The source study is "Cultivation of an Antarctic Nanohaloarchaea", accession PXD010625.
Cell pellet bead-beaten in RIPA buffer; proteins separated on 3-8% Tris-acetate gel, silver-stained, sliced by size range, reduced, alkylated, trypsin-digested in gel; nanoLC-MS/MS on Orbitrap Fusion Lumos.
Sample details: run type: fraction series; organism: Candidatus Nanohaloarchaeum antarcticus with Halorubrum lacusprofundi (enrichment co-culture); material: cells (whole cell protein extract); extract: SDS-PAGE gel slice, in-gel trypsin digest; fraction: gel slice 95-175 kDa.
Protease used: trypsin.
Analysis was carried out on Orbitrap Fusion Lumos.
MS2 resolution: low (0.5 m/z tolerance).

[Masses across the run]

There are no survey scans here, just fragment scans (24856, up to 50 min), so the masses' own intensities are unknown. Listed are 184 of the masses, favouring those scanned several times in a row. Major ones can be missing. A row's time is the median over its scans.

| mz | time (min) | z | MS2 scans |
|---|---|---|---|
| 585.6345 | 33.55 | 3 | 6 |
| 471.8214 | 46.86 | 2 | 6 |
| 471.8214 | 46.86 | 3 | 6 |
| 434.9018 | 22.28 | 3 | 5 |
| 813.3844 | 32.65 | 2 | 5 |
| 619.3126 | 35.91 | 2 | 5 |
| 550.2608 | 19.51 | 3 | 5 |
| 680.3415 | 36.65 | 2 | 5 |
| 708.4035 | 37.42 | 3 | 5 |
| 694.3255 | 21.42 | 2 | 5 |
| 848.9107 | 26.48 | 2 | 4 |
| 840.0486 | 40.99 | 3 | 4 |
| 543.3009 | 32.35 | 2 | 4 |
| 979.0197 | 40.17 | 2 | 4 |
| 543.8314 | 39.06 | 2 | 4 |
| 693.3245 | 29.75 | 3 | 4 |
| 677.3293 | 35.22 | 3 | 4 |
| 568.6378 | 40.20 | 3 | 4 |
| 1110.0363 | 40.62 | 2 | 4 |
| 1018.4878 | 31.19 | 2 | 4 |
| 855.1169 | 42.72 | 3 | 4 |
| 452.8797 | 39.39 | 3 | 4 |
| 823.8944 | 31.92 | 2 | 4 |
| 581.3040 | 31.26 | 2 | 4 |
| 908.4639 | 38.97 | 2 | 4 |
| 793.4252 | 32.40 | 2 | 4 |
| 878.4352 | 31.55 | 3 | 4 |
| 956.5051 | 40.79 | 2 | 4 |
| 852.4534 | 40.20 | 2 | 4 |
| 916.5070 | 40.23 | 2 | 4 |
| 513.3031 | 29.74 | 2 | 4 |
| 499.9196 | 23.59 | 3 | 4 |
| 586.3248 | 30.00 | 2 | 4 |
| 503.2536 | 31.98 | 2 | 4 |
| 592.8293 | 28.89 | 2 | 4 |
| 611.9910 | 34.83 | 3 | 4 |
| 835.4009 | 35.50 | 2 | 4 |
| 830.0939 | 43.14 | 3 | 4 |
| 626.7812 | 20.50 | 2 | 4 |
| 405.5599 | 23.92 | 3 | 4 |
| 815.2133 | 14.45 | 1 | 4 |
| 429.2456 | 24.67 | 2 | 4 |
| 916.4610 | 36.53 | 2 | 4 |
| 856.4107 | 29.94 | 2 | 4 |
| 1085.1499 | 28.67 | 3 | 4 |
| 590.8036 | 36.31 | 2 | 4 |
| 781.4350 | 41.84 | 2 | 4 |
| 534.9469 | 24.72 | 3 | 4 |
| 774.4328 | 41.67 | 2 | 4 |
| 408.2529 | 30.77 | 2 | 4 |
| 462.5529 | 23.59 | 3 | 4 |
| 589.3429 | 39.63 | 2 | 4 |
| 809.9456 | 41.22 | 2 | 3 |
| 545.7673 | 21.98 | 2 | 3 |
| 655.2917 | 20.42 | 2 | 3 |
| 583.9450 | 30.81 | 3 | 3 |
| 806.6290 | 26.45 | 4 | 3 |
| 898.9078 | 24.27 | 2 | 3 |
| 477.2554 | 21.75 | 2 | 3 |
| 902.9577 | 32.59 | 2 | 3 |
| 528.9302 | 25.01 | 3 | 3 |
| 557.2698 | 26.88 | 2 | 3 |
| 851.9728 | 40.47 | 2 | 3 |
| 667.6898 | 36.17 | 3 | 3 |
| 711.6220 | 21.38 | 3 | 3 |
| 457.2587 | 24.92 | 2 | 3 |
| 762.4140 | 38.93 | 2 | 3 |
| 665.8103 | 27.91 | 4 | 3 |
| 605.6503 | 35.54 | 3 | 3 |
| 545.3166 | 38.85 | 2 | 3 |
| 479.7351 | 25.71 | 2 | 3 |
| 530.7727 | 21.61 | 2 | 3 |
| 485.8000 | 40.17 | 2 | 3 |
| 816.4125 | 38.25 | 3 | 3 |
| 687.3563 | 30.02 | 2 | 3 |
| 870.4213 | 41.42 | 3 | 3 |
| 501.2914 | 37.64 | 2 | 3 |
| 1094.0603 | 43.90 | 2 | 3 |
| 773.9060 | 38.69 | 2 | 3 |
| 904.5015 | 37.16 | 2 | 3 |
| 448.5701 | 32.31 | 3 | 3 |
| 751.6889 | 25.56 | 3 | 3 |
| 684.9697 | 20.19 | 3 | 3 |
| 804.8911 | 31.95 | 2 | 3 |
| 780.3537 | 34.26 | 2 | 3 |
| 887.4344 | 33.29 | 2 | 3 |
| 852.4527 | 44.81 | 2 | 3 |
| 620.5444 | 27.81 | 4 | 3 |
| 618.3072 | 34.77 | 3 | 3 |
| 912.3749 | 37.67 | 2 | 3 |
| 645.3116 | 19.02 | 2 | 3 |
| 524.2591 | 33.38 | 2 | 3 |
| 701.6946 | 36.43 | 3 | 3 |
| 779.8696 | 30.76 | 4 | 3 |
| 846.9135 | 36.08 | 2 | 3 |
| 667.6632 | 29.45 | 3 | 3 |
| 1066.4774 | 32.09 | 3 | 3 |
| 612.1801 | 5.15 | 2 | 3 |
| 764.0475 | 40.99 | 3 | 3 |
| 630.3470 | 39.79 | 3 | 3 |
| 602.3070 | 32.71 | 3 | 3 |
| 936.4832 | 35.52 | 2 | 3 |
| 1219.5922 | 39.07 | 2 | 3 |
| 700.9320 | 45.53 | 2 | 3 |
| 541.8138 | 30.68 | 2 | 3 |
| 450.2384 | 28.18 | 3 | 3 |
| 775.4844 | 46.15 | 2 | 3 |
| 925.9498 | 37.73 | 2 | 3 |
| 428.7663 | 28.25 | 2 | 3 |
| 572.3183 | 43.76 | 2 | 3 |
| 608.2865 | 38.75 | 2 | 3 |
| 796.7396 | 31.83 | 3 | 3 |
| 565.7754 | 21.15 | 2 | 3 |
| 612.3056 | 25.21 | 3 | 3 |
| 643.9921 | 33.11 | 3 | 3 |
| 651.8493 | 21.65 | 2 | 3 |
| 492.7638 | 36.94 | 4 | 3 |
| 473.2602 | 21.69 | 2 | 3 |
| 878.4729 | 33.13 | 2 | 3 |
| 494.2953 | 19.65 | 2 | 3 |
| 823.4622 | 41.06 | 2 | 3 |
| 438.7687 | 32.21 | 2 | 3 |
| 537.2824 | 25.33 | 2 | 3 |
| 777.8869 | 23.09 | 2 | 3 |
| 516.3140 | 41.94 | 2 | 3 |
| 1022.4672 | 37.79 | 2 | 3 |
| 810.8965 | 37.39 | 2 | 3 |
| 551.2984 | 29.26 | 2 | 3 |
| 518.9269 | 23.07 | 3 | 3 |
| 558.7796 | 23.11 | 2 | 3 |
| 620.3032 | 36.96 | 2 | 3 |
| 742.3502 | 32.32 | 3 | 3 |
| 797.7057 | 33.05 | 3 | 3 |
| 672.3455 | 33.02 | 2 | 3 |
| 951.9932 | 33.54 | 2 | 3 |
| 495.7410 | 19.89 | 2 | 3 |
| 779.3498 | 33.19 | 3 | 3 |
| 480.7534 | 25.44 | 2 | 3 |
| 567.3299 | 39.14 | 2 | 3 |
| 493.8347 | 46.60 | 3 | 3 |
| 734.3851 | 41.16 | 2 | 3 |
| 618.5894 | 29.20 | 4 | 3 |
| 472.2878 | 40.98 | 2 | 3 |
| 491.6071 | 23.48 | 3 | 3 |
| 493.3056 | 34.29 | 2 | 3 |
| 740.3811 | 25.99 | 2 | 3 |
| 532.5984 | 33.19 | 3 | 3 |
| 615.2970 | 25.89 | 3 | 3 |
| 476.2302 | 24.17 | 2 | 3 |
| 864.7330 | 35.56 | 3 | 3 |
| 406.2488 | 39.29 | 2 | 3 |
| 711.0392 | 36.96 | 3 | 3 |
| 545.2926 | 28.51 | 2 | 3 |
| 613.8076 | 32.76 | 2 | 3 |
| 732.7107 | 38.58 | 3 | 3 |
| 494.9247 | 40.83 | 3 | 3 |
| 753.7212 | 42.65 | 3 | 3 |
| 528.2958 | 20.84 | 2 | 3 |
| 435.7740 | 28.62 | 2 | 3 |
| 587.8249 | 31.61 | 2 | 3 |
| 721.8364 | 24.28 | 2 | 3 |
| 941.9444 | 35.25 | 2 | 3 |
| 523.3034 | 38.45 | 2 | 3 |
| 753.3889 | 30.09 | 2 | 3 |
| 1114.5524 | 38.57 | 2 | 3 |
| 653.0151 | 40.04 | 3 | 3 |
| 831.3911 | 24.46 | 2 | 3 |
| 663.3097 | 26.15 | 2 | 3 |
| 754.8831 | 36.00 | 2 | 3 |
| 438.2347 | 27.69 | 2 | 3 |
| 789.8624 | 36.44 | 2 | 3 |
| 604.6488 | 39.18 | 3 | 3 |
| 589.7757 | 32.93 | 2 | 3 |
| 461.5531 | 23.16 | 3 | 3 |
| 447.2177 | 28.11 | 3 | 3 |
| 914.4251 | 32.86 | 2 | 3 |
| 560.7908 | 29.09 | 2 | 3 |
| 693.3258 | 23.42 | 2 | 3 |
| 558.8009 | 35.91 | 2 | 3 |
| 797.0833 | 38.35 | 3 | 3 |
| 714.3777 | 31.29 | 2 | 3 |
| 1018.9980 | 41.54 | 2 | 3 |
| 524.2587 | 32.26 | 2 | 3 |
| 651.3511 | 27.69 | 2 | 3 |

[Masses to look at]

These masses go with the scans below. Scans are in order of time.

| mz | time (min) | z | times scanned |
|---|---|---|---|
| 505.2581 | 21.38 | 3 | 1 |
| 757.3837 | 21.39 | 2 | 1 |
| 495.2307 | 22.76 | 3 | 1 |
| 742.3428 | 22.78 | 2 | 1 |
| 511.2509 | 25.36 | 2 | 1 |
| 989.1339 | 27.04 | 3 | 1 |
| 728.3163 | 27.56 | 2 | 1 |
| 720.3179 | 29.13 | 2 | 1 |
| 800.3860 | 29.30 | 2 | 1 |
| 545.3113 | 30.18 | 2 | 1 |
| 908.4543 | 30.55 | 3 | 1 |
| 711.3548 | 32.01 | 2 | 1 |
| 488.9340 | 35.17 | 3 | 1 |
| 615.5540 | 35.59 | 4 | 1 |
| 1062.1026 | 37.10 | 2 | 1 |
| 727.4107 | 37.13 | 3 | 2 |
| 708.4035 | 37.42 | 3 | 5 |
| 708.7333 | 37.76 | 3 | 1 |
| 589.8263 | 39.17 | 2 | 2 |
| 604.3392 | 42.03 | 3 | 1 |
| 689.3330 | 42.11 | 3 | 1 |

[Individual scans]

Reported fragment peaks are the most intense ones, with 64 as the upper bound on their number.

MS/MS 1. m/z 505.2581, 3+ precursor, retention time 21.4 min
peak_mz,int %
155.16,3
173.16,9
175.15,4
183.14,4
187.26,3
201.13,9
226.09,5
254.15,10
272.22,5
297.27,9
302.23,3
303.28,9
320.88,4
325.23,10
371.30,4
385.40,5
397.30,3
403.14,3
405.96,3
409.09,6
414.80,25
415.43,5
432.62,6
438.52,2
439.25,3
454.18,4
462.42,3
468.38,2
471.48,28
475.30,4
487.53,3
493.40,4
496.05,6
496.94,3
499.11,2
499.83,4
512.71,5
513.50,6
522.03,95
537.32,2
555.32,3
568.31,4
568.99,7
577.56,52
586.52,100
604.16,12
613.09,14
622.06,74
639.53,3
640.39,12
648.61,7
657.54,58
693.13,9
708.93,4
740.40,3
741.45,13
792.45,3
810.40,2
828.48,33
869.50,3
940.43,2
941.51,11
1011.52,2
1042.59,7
Match: EAAAETLSTHAEKR, probability 99%
What each peak is: {"y1+ +R": 175.15, "y2+ +K": 303.28, "y5+ +HAE": 640.39, "y6+ +T": 741.45, "y7+ +S": 828.48, "y7++": 414.80, "y8+ +L": 941.51, "y8++": 471.48, "y9+ +T": 1042.59, "y9++": 522.03, "y10++ +E": 586.52, "y11++ +A": 622.06, "y12++ +A": 657.54, "y13++ +A": 693.13, "b2+ +EA": 201.13, "b3+ +A": 272.22, "b10+": 1011.52, "y10-H2O++": 577.56, "y11-H2O++": 613.09, "b2-H2O+": 183.14, "b3-H2O+": 254.15, "b4-H2O+": 325.23, "b6-H2O+": 555.32, "a2+": 173.16}

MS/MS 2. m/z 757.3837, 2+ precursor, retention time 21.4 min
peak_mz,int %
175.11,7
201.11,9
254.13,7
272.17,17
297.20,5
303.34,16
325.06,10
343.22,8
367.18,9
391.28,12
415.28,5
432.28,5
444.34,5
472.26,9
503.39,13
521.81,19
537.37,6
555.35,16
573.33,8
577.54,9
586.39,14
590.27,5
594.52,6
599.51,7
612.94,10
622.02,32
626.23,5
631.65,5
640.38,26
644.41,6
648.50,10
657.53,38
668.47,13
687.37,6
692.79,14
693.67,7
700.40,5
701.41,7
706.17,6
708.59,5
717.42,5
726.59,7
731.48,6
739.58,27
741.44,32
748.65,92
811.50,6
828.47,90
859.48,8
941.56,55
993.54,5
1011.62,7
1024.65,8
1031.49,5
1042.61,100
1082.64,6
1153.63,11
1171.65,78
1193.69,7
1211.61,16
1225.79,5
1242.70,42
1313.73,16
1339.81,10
The same neutral mass as scan 1, at another charge and at about the same time. The peaks in common include scan 1's y7+, y8+, y9+, y9++, y10++, y11++, y12++ and y13++.
Match: EAAAETLSTHAEKR, probability 99%
What each peak is: {"y1+ +R": 175.11, "y2+ +K": 303.34, "y3+ +E": 432.28, "y4+ +A": 503.39, "y5+ +H": 640.38, "y6+ +T": 741.44, "y7+ +S": 828.47, "y8+ +L": 941.56, "y9+ +T": 1042.61, "y9++": 521.81, "y10+ +E": 1171.65, "y10++": 586.39, "y11+ +A": 1242.70, "y11++": 622.02, "y12+ +A": 1313.73, "y12++": 657.53, "y13++ +A": 692.79, "b2+ +EA": 201.11, "b3+ +A": 272.17, "b4+ +A": 343.22, "b5+ +E": 472.26, "b6+ +T": 573.33, "b10+": 1011.62, "b11+ +A": 1082.64, "b12+ +E": 1211.61, "b13+ +K": 1339.81, "y3-NH3+": 415.28, "y7-NH3+": 811.50, "y9-H2O+": 1024.65, "y10-H2O+": 1153.63, "y10-H2O++": 577.54, "y11-NH3+": 1225.79, "y11-H2O++": 612.94, "y12-H2O++": 648.50, "b3-H2O+": 254.13, "b4-H2O+": 325.06, "b6-H2O+": 555.35, "b7-H2O+": 668.47, "b10-H2O+": 993.54, "b12-H2O+": 1193.69, "a5+": 444.34, "parent-H2O++": 748.65}

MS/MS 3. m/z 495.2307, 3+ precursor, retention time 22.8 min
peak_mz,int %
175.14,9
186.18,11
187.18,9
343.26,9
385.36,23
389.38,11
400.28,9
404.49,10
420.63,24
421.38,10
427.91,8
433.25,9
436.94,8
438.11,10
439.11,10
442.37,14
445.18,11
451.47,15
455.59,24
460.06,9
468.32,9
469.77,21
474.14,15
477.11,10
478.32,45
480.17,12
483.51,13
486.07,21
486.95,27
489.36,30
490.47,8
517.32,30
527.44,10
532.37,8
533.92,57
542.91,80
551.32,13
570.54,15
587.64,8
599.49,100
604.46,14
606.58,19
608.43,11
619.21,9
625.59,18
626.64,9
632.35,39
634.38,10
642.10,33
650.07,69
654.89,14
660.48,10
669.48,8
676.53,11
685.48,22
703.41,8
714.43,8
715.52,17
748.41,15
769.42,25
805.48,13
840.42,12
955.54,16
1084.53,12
Match: GGATLEDAHDGAVDR, probability 99%
What each peak is: {"y1+ +R": 175.14, "y3+ +VD": 389.38, "y5+ +GA": 517.32, "y6+ +D": 632.35, "y7+ +H": 769.42, "y7++": 385.36, "y8+ +A": 840.42, "y9+ +D": 955.54, "y9++": 478.32, "y10+ +E": 1084.53, "y10++": 542.91, "y11++ +L": 599.49, "y12++ +T": 650.07, "y13++ +A": 685.48, "b3+ +GGA": 186.18, "b5+ +TL": 400.28, "b8+ +EDA": 715.52, "y10-H2O++": 533.92, "parent-H2O+++": 489.36}

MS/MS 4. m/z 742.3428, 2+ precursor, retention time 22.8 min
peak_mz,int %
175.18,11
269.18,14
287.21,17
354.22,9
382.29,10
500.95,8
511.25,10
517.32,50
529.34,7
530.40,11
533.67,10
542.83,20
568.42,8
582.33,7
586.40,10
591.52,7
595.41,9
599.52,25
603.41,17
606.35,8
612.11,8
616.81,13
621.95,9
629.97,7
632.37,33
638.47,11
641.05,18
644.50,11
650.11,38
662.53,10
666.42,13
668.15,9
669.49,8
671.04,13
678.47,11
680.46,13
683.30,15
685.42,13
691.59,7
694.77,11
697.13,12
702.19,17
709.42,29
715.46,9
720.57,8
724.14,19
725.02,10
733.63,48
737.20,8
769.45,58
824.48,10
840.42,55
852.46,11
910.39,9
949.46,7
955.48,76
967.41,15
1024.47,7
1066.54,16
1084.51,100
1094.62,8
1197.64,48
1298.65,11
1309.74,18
The same neutral mass as scan 3, at another charge and at about the same time. Recurring here: scan 3's y7+, y8+, y9+, y10+, y10++, y11++, y12++ and y13++.
Match: GGATLEDAHDGAVDR, probability 99%
What each peak is: {"y1+ +R": 175.18, "y5+": 517.32, "y6+ +D": 632.37, "y7+ +H": 769.45, "y8+ +A": 840.42, "y9+ +D": 955.48, "y10+ +E": 1084.51, "y10++": 542.83, "y11+ +L": 1197.64, "y11++": 599.52, "y12+ +T": 1298.65, "y12++": 650.11, "y13++ +A": 685.42, "b4+": 287.21, "b6+ +LE": 529.34, "b8+ +DA": 715.46, "b9+ +H": 852.46, "b10+ +D": 967.41, "b11+ +G": 1024.47, "b14+ +AVD": 1309.74, "y10-H2O+": 1066.54, "b4-H2O+": 269.18, "b5-H2O+": 382.29, "b6-H2O+": 511.25, "b10-H2O+": 949.46, "a9+": 824.48, "parent-H2O++": 733.63}

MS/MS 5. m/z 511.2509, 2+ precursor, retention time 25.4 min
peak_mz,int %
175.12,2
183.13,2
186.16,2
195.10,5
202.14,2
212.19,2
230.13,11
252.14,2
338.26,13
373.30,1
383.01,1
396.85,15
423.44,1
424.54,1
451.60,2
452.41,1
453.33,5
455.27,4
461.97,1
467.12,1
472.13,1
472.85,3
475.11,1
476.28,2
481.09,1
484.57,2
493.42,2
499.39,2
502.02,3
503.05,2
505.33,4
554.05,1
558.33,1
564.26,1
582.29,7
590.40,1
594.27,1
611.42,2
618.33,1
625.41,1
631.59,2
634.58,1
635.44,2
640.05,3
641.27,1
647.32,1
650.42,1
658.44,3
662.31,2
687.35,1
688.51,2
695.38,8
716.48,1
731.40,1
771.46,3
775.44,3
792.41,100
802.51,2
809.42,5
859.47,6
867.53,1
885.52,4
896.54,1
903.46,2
Match: TQPLEDYR, probability 99%
What each peak is: {"y2+ +YR": 338.26, "y3+ +D": 453.33, "y4+ +E": 582.29, "y5+ +L": 695.38, "y6+ +P": 792.41, "y6++": 396.85, "b2+ +TQ": 230.13, "y6-NH3+": 775.44, "y7-NH3+": 903.46}

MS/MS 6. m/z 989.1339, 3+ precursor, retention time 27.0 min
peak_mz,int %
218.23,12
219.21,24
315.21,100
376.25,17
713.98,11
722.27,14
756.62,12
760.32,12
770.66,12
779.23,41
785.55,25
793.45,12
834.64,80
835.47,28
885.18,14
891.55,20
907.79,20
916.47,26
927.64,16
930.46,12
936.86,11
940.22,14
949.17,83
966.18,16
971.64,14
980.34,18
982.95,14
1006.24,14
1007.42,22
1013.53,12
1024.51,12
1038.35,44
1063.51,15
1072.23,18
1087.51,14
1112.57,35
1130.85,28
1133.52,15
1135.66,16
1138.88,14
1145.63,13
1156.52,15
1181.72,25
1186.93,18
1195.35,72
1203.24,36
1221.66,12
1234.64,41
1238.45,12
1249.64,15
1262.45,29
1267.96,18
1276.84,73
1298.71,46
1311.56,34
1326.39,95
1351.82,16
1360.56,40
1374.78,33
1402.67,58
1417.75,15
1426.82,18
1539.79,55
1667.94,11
Match: FVEIDDERETPAHKYEDGQEYVPAK, probability 99%
What each peak is: {"y2+ +AK": 218.23, "y3+ +P": 315.21, "y8+": 891.55, "y10+ +ED": 1135.66, "y11+ +Y": 1298.71, "y12+ +K": 1426.82, "y12++": 713.98, "y20++": 1181.72, "y23++ +EID": 1360.56, "b3+ +FVE": 376.25, "b9+": 1133.52, "b10+ +T": 1234.64, "b12+ +PA": 1402.67, "b13+ +H": 1539.79, "b13++": 770.66, "b14+ +K": 1667.94, "b16++ +YE": 980.34, "b17++ +D": 1038.35, "b19++ +GQ": 1130.85, "b20++ +E": 1195.35, "b21++ +Y": 1276.84, "b22++ +V": 1326.39, "b23++ +P": 1374.78, "b16-H2O++": 971.64, "a2+": 219.21, "b14++ or y7+": 834.64}

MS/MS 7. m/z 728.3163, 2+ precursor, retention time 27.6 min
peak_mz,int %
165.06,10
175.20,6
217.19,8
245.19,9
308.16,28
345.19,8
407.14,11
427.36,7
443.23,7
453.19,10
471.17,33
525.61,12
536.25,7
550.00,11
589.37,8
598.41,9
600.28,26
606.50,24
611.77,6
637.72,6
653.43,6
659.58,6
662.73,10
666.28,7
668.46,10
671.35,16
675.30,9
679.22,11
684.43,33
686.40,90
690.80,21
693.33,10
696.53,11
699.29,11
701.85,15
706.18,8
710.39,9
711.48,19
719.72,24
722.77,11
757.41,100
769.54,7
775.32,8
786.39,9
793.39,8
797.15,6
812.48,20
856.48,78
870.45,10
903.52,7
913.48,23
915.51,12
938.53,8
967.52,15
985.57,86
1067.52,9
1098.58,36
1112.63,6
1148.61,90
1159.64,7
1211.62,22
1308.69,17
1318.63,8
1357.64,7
Match: M[Oxidation]C[Carbamidomethyl]YEVAPEDVAR, probability 99%
What each peak is: {"y1+ +R": 175.20, "y3+ +VA": 345.19, "y5+ +ED": 589.37, "y6+ +P": 686.40, "y7+ +A": 757.41, "y8+ +V": 856.48, "y9+ +E": 985.57, "y10+ +Y": 1148.61, "y11+ +C[Carbamidomethyl]": 1308.69, "b2+ +M[Oxidation]C[Carbamidomethyl]": 308.16, "b3+ +Y": 471.17, "b4+ +E": 600.28, "b5+ +V": 699.29, "y6-H2O+": 668.46, "y9-H2O+": 967.52, "b3-H2O+": 453.19, "a5+": 671.35}

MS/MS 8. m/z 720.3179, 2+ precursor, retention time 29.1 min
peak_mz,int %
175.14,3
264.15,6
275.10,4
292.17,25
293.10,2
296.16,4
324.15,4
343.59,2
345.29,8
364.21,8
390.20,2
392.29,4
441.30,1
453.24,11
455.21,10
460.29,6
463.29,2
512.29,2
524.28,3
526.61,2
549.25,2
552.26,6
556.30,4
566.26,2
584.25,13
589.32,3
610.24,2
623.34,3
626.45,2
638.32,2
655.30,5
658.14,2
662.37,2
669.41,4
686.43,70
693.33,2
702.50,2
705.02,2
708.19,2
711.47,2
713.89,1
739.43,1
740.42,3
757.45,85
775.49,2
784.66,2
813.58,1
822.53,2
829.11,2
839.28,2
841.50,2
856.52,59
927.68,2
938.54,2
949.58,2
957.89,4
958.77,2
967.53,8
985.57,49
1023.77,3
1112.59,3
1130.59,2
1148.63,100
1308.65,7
Compared with scan 7, this peptide measures about 16.00 Da lighter. Shared peaks include that scan's y3+, y5+, y6+, y7+, y8+, y9+, y10+ and y11+. Moved by the same mass: scan 7's b2+ to 292.17, b3+ to 455.21, b4+ to 584.25.
Match: MC[Carbamidomethyl]YEVAPEDVAR, probability 99%
What each peak is: {"y1+ +R": 175.14, "y3+ +VA": 345.29, "y4+ +D": 460.29, "y5+ +E": 589.32, "y6+ +P": 686.43, "y7+ +A": 757.45, "y8+ +V": 856.52, "y9+ +E": 985.57, "y10+ +Y": 1148.63, "y11+ +C[Carbamidomethyl]": 1308.65, "b2+ +MC[Carbamidomethyl]": 292.17, "b3+ +Y": 455.21, "b4+ +E": 584.25, "y6-NH3+": 669.41, "y7-NH3+": 740.42, "y9-H2O+": 967.53, "b2-NH3+": 275.10, "a2+": 264.15, "a4+": 556.30, "a5+": 655.30, "parent-H2O++": 711.47}

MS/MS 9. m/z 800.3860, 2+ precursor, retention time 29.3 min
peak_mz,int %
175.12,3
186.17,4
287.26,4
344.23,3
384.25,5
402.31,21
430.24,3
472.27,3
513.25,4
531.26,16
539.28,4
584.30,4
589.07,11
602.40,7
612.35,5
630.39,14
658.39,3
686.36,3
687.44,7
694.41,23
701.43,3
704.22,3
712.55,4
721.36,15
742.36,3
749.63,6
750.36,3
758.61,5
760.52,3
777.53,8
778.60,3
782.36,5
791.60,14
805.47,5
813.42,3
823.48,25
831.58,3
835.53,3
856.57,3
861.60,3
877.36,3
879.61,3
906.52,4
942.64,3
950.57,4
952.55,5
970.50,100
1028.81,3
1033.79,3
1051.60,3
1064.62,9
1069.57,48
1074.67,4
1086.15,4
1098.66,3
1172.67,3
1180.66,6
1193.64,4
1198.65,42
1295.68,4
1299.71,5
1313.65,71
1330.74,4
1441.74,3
Match: not identified

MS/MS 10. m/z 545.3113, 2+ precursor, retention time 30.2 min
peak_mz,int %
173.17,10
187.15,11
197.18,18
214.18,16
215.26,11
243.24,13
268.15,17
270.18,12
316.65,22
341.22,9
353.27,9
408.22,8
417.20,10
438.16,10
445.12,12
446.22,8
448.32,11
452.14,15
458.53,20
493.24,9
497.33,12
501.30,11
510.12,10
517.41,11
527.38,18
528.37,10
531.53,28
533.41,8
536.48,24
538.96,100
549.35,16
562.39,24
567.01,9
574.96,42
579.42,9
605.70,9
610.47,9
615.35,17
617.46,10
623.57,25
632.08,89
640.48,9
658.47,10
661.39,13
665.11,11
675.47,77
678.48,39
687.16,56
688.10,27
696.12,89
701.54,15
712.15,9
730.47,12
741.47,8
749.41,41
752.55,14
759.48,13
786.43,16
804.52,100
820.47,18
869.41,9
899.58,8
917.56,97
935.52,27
Match: ATLELNSITK, probability 99%
What each peak is: {"y4+": 448.32, "y5+ +N": 562.39, "y6+ +L": 675.47, "y7+ +E": 804.52, "y8+ +L": 917.56, "b2+ +AT": 173.17, "y6-NH3+": 658.47, "y8-H2O+": 899.58, "b3-H2O+": 268.15, "parent-H2O++": 536.48}

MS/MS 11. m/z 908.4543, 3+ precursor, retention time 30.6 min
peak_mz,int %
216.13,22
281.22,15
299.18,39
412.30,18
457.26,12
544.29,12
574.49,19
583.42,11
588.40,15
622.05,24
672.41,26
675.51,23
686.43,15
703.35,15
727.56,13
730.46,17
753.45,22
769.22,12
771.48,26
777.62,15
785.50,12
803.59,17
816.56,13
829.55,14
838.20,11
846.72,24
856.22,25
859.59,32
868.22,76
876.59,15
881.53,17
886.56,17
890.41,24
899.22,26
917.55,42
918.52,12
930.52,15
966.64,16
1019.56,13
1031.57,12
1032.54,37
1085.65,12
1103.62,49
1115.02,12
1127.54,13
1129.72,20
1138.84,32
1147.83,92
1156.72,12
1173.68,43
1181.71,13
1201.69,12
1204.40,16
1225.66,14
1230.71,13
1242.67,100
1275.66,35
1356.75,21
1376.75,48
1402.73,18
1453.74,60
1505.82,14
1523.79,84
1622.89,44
Match: NTTIPTEESKVFTTAADNQTSVNVR, probability 99%
What each peak is: {"y5+": 574.49, "y6+ +T": 675.51, "y7+ +Q": 803.59, "y8+ +N": 917.55, "y9+ +D": 1032.54, "y10+ +A": 1103.62, "y12+ +TA": 1275.66, "y13+ +T": 1376.75, "y14+ +F": 1523.79, "y15+ +V": 1622.89, "y21++": 1147.83, "y22++ +I": 1204.40, "b2+ +NT": 216.13, "b8+": 886.56, "b16++": 846.72, "b23++": 1225.66, "y7-H2O+": 785.50, "y10-H2O+": 1085.65, "y11-H2O+": 1156.72, "y14-H2O+": 1505.82, "y14-H2O++": 753.45, "y21-H2O++": 1138.84, "b3-H2O+": 299.18, "b4-H2O+": 412.30, "y8+ M+1": 918.52}

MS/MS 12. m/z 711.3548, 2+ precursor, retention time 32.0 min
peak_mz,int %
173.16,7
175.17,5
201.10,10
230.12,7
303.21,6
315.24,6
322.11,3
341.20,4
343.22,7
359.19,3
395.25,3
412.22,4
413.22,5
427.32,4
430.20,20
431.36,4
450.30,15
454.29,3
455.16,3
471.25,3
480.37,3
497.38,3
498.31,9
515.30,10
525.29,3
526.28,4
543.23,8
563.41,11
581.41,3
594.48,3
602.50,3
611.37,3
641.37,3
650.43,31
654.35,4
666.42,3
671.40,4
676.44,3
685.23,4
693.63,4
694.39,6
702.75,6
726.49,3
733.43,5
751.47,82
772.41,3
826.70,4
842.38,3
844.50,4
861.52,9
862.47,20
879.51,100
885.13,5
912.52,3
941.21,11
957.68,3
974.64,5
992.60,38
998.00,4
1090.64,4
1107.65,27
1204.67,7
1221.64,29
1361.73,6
Match: AENDLQTSLFQR, probability 99%
What each peak is: {"y1+ +R": 175.17, "y2+ +Q": 303.21, "y3+ +F": 450.30, "y4+ +L": 563.41, "y5+ +S": 650.43, "y6+ +T": 751.47, "y7+ +Q": 879.51, "y8+ +L": 992.60, "y9+ +D": 1107.65, "y10+ +N": 1221.64, "y10++": 611.37, "b2+ +AE": 201.10, "b3+ +N": 315.24, "b4+ +D": 430.20, "b5+ +L": 543.23, "b6+ +Q": 671.40, "b7+ +T": 772.41, "y6-H2O+": 733.43, "y7-H2O+": 861.52, "y7-NH3+": 862.47, "y8-H2O+": 974.64, "y9-NH3+": 1090.64, "y10-NH3+": 1204.67, "b4-H2O+": 412.22, "b4-NH3+": 413.22, "b5-H2O+": 525.29, "b5-NH3+": 526.28, "b6-NH3+": 654.35, "b8-NH3+": 842.38, "a2+": 173.16, "a5+": 515.30, "b4+ M+1": 431.36}

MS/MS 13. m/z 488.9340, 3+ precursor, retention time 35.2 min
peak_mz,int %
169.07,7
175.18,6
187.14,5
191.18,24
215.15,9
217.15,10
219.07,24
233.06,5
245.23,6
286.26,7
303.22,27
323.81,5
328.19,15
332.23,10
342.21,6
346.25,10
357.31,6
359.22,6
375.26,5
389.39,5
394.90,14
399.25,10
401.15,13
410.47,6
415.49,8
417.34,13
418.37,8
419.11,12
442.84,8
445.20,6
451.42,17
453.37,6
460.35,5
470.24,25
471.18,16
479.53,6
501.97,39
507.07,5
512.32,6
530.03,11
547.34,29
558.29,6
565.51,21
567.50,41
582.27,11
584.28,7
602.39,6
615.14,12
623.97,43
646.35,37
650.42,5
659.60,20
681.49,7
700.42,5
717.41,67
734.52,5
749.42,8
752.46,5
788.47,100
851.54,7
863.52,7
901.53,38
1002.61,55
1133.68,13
Match: FALMTLAAVEDKR, probability 99%
What each peak is: {"y1+ +R": 175.18, "y2+ +K": 303.22, "y4+ +ED": 547.34, "y5+ +V": 646.35, "y5++": 323.81, "y6+ +A": 717.41, "y6++": 359.22, "y7+ +A": 788.47, "y7++": 394.90, "y8+ +L": 901.53, "y8++": 451.42, "y9+ +T": 1002.61, "y9++": 501.97, "y10+ +M": 1133.68, "y10++": 567.50, "y11++ +L": 623.97, "y12++ +A": 659.60, "b2+ +FA": 219.07, "b3+ +L": 332.23, "b11++": 582.27, "y2-NH3+": 286.26, "y6-NH3+": 700.42, "y10-H2O++": 558.29, "y12-H2O++": 650.42, "b4-H2O+": 445.20, "a2+": 191.18, "y3-NH3+ or b8-H2O++": 401.15}

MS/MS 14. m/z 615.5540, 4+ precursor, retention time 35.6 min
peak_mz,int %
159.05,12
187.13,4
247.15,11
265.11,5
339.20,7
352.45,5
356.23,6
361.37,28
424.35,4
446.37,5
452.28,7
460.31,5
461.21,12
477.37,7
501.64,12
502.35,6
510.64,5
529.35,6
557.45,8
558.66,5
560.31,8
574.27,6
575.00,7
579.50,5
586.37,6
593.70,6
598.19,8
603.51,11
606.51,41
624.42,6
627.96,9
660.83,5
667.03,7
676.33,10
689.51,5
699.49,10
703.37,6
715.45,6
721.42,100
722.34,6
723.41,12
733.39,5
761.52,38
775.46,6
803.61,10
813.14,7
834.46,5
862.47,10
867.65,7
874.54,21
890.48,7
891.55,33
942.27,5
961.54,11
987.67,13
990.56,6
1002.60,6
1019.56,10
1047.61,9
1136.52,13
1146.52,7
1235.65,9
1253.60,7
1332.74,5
Match: EYADVFKGDEVWQGIPFSKDK as its M+1 isotope, probability 99%
What each peak is: {"y4+": 477.37, "y5+ +F": 624.42, "y6+ +P": 721.42, "y6++": 361.37, "y7+ +I": 834.46, "y8+ +G": 891.55, "y8++": 446.37, "y9+ +Q": 1019.56, "y10++ +W": 603.51, "y14++": 803.61, "y15++ +K": 867.65, "y17++ +VF": 990.56, "y18+++ +D": 699.49, "b11+": 1253.60, "b14++ +WQG": 813.14, "y4-NH3+": 460.31, "y6-H2O+": 703.37, "y8-NH3+": 874.54, "y9-NH3+": 1002.60, "b4-H2O+": 461.21, "b5-H2O+": 560.31, "b10-H2O+": 1136.52, "b11-H2O+": 1235.65, "a2+": 265.11, "immonium W": 159.05, "y6+ M+1": 722.34}

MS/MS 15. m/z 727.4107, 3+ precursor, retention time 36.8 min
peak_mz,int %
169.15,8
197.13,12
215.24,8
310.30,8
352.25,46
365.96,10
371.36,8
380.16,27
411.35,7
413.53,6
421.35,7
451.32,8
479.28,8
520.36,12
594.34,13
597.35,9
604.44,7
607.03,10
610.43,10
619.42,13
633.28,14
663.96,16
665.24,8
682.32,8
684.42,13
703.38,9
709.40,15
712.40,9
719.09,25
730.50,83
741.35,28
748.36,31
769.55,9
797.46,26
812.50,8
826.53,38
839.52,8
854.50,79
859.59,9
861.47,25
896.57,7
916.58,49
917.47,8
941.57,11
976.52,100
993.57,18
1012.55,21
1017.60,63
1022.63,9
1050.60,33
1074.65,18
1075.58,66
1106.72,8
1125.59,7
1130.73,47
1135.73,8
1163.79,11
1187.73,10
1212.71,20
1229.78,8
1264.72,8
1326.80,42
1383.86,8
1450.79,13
Match: [Carbamidomethyl]-IRDNQGIPVITGEPIVVFR, probability 45%; IRD[Carbamidomethyl]NQGIPVITGEPIVVFR, probability 25%
Localization is not certain.
What each peak is (first sequence): {"y3+ +VFR": 421.35, "y4+ +V": 520.36, "y6+ +PI": 730.50, "y6++": 365.96, "y7+ +E": 859.59, "y8+ +G": 916.58, "y9+ +T": 1017.60, "y10+ +I": 1130.73, "y11+ +V": 1229.78, "y12+ +P": 1326.80, "y12++": 663.96, "b5+": 684.42, "b6+ +G": 741.35, "b6++": 371.36, "b7+ +I": 854.50, "b9+ +PV": 1050.60, "b10+ +I": 1163.79, "b11+ +T": 1264.72, "b13+ +GE": 1450.79, "y11-NH3+": 1212.71, "b2-NH3+": 310.30, "a7+": 826.53, "y5+ or b11++": 633.28, "y6-H2O+ or y13-NH3++": 712.40, "y16-NH3++ or y16-H2O++": 861.47, "y8+ M+1": 917.47}

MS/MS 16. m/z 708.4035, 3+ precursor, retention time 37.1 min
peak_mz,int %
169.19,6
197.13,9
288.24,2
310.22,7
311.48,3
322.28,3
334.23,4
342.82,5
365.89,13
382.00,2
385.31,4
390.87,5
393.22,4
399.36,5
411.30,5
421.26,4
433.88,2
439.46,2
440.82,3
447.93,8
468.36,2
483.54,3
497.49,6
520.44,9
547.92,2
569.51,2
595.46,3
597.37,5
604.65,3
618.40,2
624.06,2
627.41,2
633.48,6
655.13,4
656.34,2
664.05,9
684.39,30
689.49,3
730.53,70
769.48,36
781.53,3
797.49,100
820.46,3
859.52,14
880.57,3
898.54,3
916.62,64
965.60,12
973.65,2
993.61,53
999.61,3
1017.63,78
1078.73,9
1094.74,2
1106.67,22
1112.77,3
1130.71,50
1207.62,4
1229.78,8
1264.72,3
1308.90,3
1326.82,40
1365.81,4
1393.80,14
Match: IRDNQGIPVITGEPIVVFR, probability 99%
What each peak is: {"y2+ +FR": 322.28, "y3+ +V": 421.26, "y4+ +V": 520.44, "y5+ +I": 633.48, "y6+ +P": 730.53, "y6++": 365.89, "y7+ +E": 859.52, "y8+ +G": 916.62, "y9+ +T": 1017.63, "y10+ +I": 1130.71, "y11+ +V": 1229.78, "y12+ +P": 1326.82, "y12++": 664.05, "b3+ +IRD": 385.31, "b5+ +NQ": 627.41, "b6+ +G": 684.39, "b6++": 342.82, "b7+ +I": 797.49, "b7++": 399.36, "b8++ +P": 447.93, "b9+ +V": 993.61, "b9++": 497.49, "b10+ +I": 1106.67, "b11+ +T": 1207.62, "b11++": 604.65, "b12+ +G": 1264.72, "b13+ +E": 1393.80, "y8-H2O+": 898.54, "y9-H2O+": 999.61, "b11-H2O++": 595.46, "a7+": 769.48, "a9+": 965.60, "a10+": 1078.73}

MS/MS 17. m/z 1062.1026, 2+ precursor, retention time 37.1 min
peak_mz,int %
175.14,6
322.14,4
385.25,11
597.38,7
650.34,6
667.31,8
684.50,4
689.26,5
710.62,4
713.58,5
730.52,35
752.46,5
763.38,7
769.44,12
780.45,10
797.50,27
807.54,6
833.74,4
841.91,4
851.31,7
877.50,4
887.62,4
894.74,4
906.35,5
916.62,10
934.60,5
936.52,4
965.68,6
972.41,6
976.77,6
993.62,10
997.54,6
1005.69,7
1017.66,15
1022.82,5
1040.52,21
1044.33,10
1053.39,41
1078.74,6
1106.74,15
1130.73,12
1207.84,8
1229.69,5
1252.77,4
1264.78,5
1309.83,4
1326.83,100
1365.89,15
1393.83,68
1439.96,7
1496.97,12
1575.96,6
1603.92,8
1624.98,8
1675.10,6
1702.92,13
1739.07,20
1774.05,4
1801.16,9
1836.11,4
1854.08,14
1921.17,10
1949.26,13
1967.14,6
Same neutral mass as scan 16, in a different charge state and at about the same time. The peaks in common include that scan's b13+, y2+, y6+, y8+, y9+, y10+, y11+ and y12+.
Match: IRDNQGIPVITGEPIVVFR, probability 99%
What each peak is: {"y1+ +R": 175.14, "y2+ +F": 322.14, "y6+": 730.52, "y8+ +GE": 916.62, "y9+ +T": 1017.66, "y10+ +I": 1130.73, "y11+ +V": 1229.69, "y12+ +P": 1326.83, "y13+ +I": 1439.96, "y14+ +G": 1496.97, "y15+ +Q": 1624.98, "y16+ +N": 1739.07, "y17+ +D": 1854.08, "y18++ +R": 1005.69, "b3+ +IRD": 385.25, "b6+ +NQG": 684.50, "b7+ +I": 797.50, "b8+ +P": 894.74, "b9+ +V": 993.62, "b10+ +I": 1106.74, "b11+ +T": 1207.84, "b12+ +G": 1264.78, "b13+ +E": 1393.83, "b15+ +PI": 1603.92, "b16+ +V": 1702.92, "b18+ +VF": 1949.26, "y6-NH3+": 713.58, "y12-NH3+": 1309.83, "y17-H2O+": 1836.11, "b6-NH3+": 667.31, "b7-NH3+": 780.45, "b8-NH3+": 877.50, "a7+": 769.44, "a9+": 965.68, "a10+": 1078.74, "a13+": 1365.89, "a15+": 1575.96, "a16+": 1675.10, "a17+": 1774.05, "a18+": 1921.17, "parent-H2O++": 1053.39}

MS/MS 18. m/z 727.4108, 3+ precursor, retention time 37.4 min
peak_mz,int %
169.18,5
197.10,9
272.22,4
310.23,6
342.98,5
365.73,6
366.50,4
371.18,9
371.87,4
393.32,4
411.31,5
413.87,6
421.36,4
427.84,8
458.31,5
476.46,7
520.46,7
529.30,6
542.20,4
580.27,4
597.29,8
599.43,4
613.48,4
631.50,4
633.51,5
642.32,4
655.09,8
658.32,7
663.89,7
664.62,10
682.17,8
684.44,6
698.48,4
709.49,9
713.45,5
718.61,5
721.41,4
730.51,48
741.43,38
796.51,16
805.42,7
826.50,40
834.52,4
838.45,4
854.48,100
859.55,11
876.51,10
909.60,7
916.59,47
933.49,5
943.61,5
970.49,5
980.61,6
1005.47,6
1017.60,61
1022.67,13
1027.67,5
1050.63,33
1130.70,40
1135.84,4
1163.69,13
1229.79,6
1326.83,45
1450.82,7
Compared with scan 17, the neutral mass is about 57.02 Da heavier. The peaks in common include that scan's y6+, y8+, y9+, y10+, y11+ and y12+. Moved by the same mass: that scan's b6+ to 741.43, b7+ to 854.48, b9+ to 1050.63, b10+ to 1163.69, b13+ to 1450.82.
Match: [Carbamidomethyl]-IRDNQGIPVITGEPIVVFR, probability 75%; IRD[Carbamidomethyl]NQGIPVITGEPIVVFR, probability 10%
Localization is not certain.
What each peak is (first sequence): {"y3+ +VFR": 421.36, "y4+ +V": 520.46, "y5+ +I": 633.51, "y6+ +P": 730.51, "y6++": 365.73, "y7+ +E": 859.55, "y8+ +G": 916.59, "y9+ +T": 1017.60, "y10+ +I": 1130.70, "y11+ +V": 1229.79, "y12+ +P": 1326.83, "y12++": 663.89, "b5+": 684.44, "b6+ +G": 741.43, "b6++": 371.18, "b7+ +I": 854.48, "b7++": 427.84, "b8++ +P": 476.46, "b9+ +V": 1050.63, "b10+ +I": 1163.69, "b13+ +TGE": 1450.82, "b2-NH3+": 310.23, "b8-H2O+": 933.49, "a7+": 826.50}

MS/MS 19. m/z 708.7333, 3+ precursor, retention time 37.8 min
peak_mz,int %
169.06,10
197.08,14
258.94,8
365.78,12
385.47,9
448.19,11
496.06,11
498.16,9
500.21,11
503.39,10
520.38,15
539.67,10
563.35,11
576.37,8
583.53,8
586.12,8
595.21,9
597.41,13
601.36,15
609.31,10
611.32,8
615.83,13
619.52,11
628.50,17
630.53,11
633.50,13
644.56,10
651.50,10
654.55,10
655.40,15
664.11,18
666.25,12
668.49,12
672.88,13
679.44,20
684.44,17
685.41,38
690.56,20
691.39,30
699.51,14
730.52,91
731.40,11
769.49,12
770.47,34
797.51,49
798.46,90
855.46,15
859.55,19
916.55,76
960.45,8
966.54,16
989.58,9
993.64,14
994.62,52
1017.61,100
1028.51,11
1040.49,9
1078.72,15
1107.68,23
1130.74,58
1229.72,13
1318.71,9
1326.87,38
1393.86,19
Relative to scan 17, the neutral mass is about 0.99 Da heavier. Shared peaks include scan 17's y6+, y8+, y9+, y10+, y11+ and y12+.
Match: IRDN[Deamidated]QGIPVITGEPIVVFR, probability 85%; IRDNQ[Deamidated]GIPVITGEPIVVFR, probability 10%
Localization is not certain.
What each peak is (first sequence): {"y4+": 520.38, "y5+ +I": 633.50, "y6+ +P": 730.52, "y6++": 365.78, "y7+ +E": 859.55, "y8+ +G": 916.55, "y9+ +T": 1017.61, "y10+ +I": 1130.74, "y11+ +V": 1229.72, "y11++": 615.83, "y12+ +P": 1326.87, "y12++": 664.11, "b4+": 500.21, "b5+ +Q": 628.50, "b6+ +G": 685.41, "b7+ +I": 798.46, "b9+ +PV": 994.62, "b9++": 498.16, "b10+ +I": 1107.68, "y4-NH3+": 503.39, "b5-NH3+": 611.32, "a7+": 770.47, "y6+ M+1": 731.40}

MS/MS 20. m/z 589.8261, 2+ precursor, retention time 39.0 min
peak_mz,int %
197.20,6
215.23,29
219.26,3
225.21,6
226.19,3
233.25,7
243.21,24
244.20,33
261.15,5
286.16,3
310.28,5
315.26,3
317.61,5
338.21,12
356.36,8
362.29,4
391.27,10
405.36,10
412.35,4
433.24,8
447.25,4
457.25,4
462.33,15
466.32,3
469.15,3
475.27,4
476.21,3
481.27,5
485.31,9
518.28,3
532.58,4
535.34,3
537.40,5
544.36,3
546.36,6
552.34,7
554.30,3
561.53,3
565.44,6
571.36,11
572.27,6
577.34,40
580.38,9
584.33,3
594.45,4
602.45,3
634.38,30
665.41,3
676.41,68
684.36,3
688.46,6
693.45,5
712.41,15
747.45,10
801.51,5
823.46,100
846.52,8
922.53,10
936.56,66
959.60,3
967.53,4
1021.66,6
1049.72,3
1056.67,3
Match: ELLFVDAFPK, probability 99%
What each peak is: {"y2+ +PK": 244.20, "y3+ +F": 391.27, "y4+ +A": 462.33, "y5+ +D": 577.34, "y6+ +V": 676.41, "y7+ +F": 823.46, "y7++": 412.35, "y8+ +L": 936.56, "y9+ +L": 1049.72, "b2+ +EL": 243.21, "b3+ +L": 356.36, "b5+ +FV": 602.45, "b2-H2O+": 225.21, "b3-H2O+": 338.21, "b4-H2O+": 485.31, "b5-H2O+": 584.33, "a2+": 215.23, "a4+": 475.27}

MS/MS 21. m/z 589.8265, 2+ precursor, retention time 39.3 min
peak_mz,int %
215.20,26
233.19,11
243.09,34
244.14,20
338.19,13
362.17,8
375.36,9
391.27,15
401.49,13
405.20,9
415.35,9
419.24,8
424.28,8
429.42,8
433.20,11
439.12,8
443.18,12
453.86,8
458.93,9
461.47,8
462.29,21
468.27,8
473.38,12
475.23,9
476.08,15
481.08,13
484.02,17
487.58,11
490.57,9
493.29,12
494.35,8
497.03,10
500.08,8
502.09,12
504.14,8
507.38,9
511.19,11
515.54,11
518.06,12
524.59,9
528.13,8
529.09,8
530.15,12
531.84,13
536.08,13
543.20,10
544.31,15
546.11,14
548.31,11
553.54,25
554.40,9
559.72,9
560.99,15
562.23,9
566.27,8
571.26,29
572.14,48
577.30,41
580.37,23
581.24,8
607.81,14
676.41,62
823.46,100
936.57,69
The same precursor as scan 20 and at about the same time. The peaks in common include that scan's b2+, y2+, y3+, y4+, y5+, y6+, y7+ and y8+.
Match: ELLFVDAFPK, probability 99%
What each peak is: {"y2+ +PK": 244.14, "y3+ +F": 391.27, "y4+ +A": 462.29, "y5+ +D": 577.30, "y6+ +V": 676.41, "y7+ +F": 823.46, "y8+ +L": 936.57, "b2+ +EL": 243.09, "b3-H2O+": 338.19, "a2+": 215.20}

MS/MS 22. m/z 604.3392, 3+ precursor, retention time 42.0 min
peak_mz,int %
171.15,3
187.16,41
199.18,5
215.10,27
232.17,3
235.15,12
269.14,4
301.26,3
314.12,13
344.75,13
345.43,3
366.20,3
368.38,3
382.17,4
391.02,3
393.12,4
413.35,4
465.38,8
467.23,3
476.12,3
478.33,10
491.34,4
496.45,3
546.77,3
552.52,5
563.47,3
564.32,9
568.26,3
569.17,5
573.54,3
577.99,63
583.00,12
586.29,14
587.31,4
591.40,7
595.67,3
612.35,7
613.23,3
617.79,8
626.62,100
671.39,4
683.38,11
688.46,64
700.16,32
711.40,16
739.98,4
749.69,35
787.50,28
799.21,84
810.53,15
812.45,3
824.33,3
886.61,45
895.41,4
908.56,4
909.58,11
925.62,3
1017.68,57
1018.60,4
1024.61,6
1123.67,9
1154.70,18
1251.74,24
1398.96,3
Match: DVVVFPHMVVPLFVGR, probability 99%
What each peak is: {"y2+ +GR": 232.17, "y4+ +FV": 478.33, "y5+ +L": 591.40, "y6+ +P": 688.46, "y6++": 344.75, "y7+ +V": 787.50, "y8+ +V": 886.61, "y9+ +M": 1017.68, "y10+ +H": 1154.70, "y10++": 577.99, "y11+ +P": 1251.74, "y11++": 626.62, "y12+ +F": 1398.96, "y12++": 700.16, "y13++ +V": 749.69, "y14++ +V": 799.21, "b2+ +DV": 215.10, "b3+ +V": 314.12, "b4+ +V": 413.35, "b8+": 925.62, "b9+ +V": 1024.61, "b10+ +V": 1123.67, "y6-NH3+": 671.39, "a2+": 187.16, "y9+ M+1": 1018.60}

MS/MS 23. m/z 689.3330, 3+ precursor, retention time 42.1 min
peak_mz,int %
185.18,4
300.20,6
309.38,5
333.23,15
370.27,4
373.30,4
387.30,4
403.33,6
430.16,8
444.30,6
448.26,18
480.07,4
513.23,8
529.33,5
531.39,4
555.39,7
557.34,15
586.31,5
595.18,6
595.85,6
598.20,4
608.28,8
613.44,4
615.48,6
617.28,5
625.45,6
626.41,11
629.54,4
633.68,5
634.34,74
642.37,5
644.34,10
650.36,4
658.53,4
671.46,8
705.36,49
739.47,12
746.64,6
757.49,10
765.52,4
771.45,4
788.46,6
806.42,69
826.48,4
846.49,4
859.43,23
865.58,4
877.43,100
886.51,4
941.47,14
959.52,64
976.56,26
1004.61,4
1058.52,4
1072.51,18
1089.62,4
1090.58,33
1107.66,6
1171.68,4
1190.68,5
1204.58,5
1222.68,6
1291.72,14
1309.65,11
Match: unidentified

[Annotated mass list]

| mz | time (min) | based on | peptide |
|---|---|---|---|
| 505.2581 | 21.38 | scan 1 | EAAAETLSTHAEKR |
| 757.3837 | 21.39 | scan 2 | EAAAETLSTHAEKR |
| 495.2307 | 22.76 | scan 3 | GGATLEDAHDGAVDR |
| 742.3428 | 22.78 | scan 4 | GGATLEDAHDGAVDR |
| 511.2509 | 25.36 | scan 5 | TQPLEDYR |
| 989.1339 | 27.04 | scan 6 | FVEIDDERETPAHKYEDGQEYVPAK |
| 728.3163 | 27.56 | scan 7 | M[Oxidation]C[Carbamidomethyl]YEVAPEDVAR |
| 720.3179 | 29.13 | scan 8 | MC[Carbamidomethyl]YEVAPEDVAR |
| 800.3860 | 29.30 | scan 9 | not assigned |
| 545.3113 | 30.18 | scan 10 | ATLELNSITK |
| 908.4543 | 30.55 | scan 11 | NTTIPTEESKVFTTAADNQTSVNVR |
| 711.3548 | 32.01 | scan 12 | AENDLQTSLFQR |
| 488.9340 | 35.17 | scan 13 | FALMTLAAVEDKR |
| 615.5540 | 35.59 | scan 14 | EYADVFKGDEVWQGIPFSKDK as its M+1 isotope |
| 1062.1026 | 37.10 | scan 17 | IRDNQGIPVITGEPIVVFR |
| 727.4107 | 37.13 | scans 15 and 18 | [Carbamidomethyl]-IRDNQGIPVITGEPIVVFR (site uncertain) |
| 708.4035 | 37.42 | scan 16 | IRDNQGIPVITGEPIVVFR |
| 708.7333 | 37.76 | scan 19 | IRDN[Deamidated]QGIPVITGEPIVVFR (site uncertain) |
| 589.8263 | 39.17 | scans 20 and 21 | ELLFVDAFPK |
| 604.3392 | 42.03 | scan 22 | DVVVFPHMVVPLFVGR |
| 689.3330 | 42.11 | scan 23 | not assigned |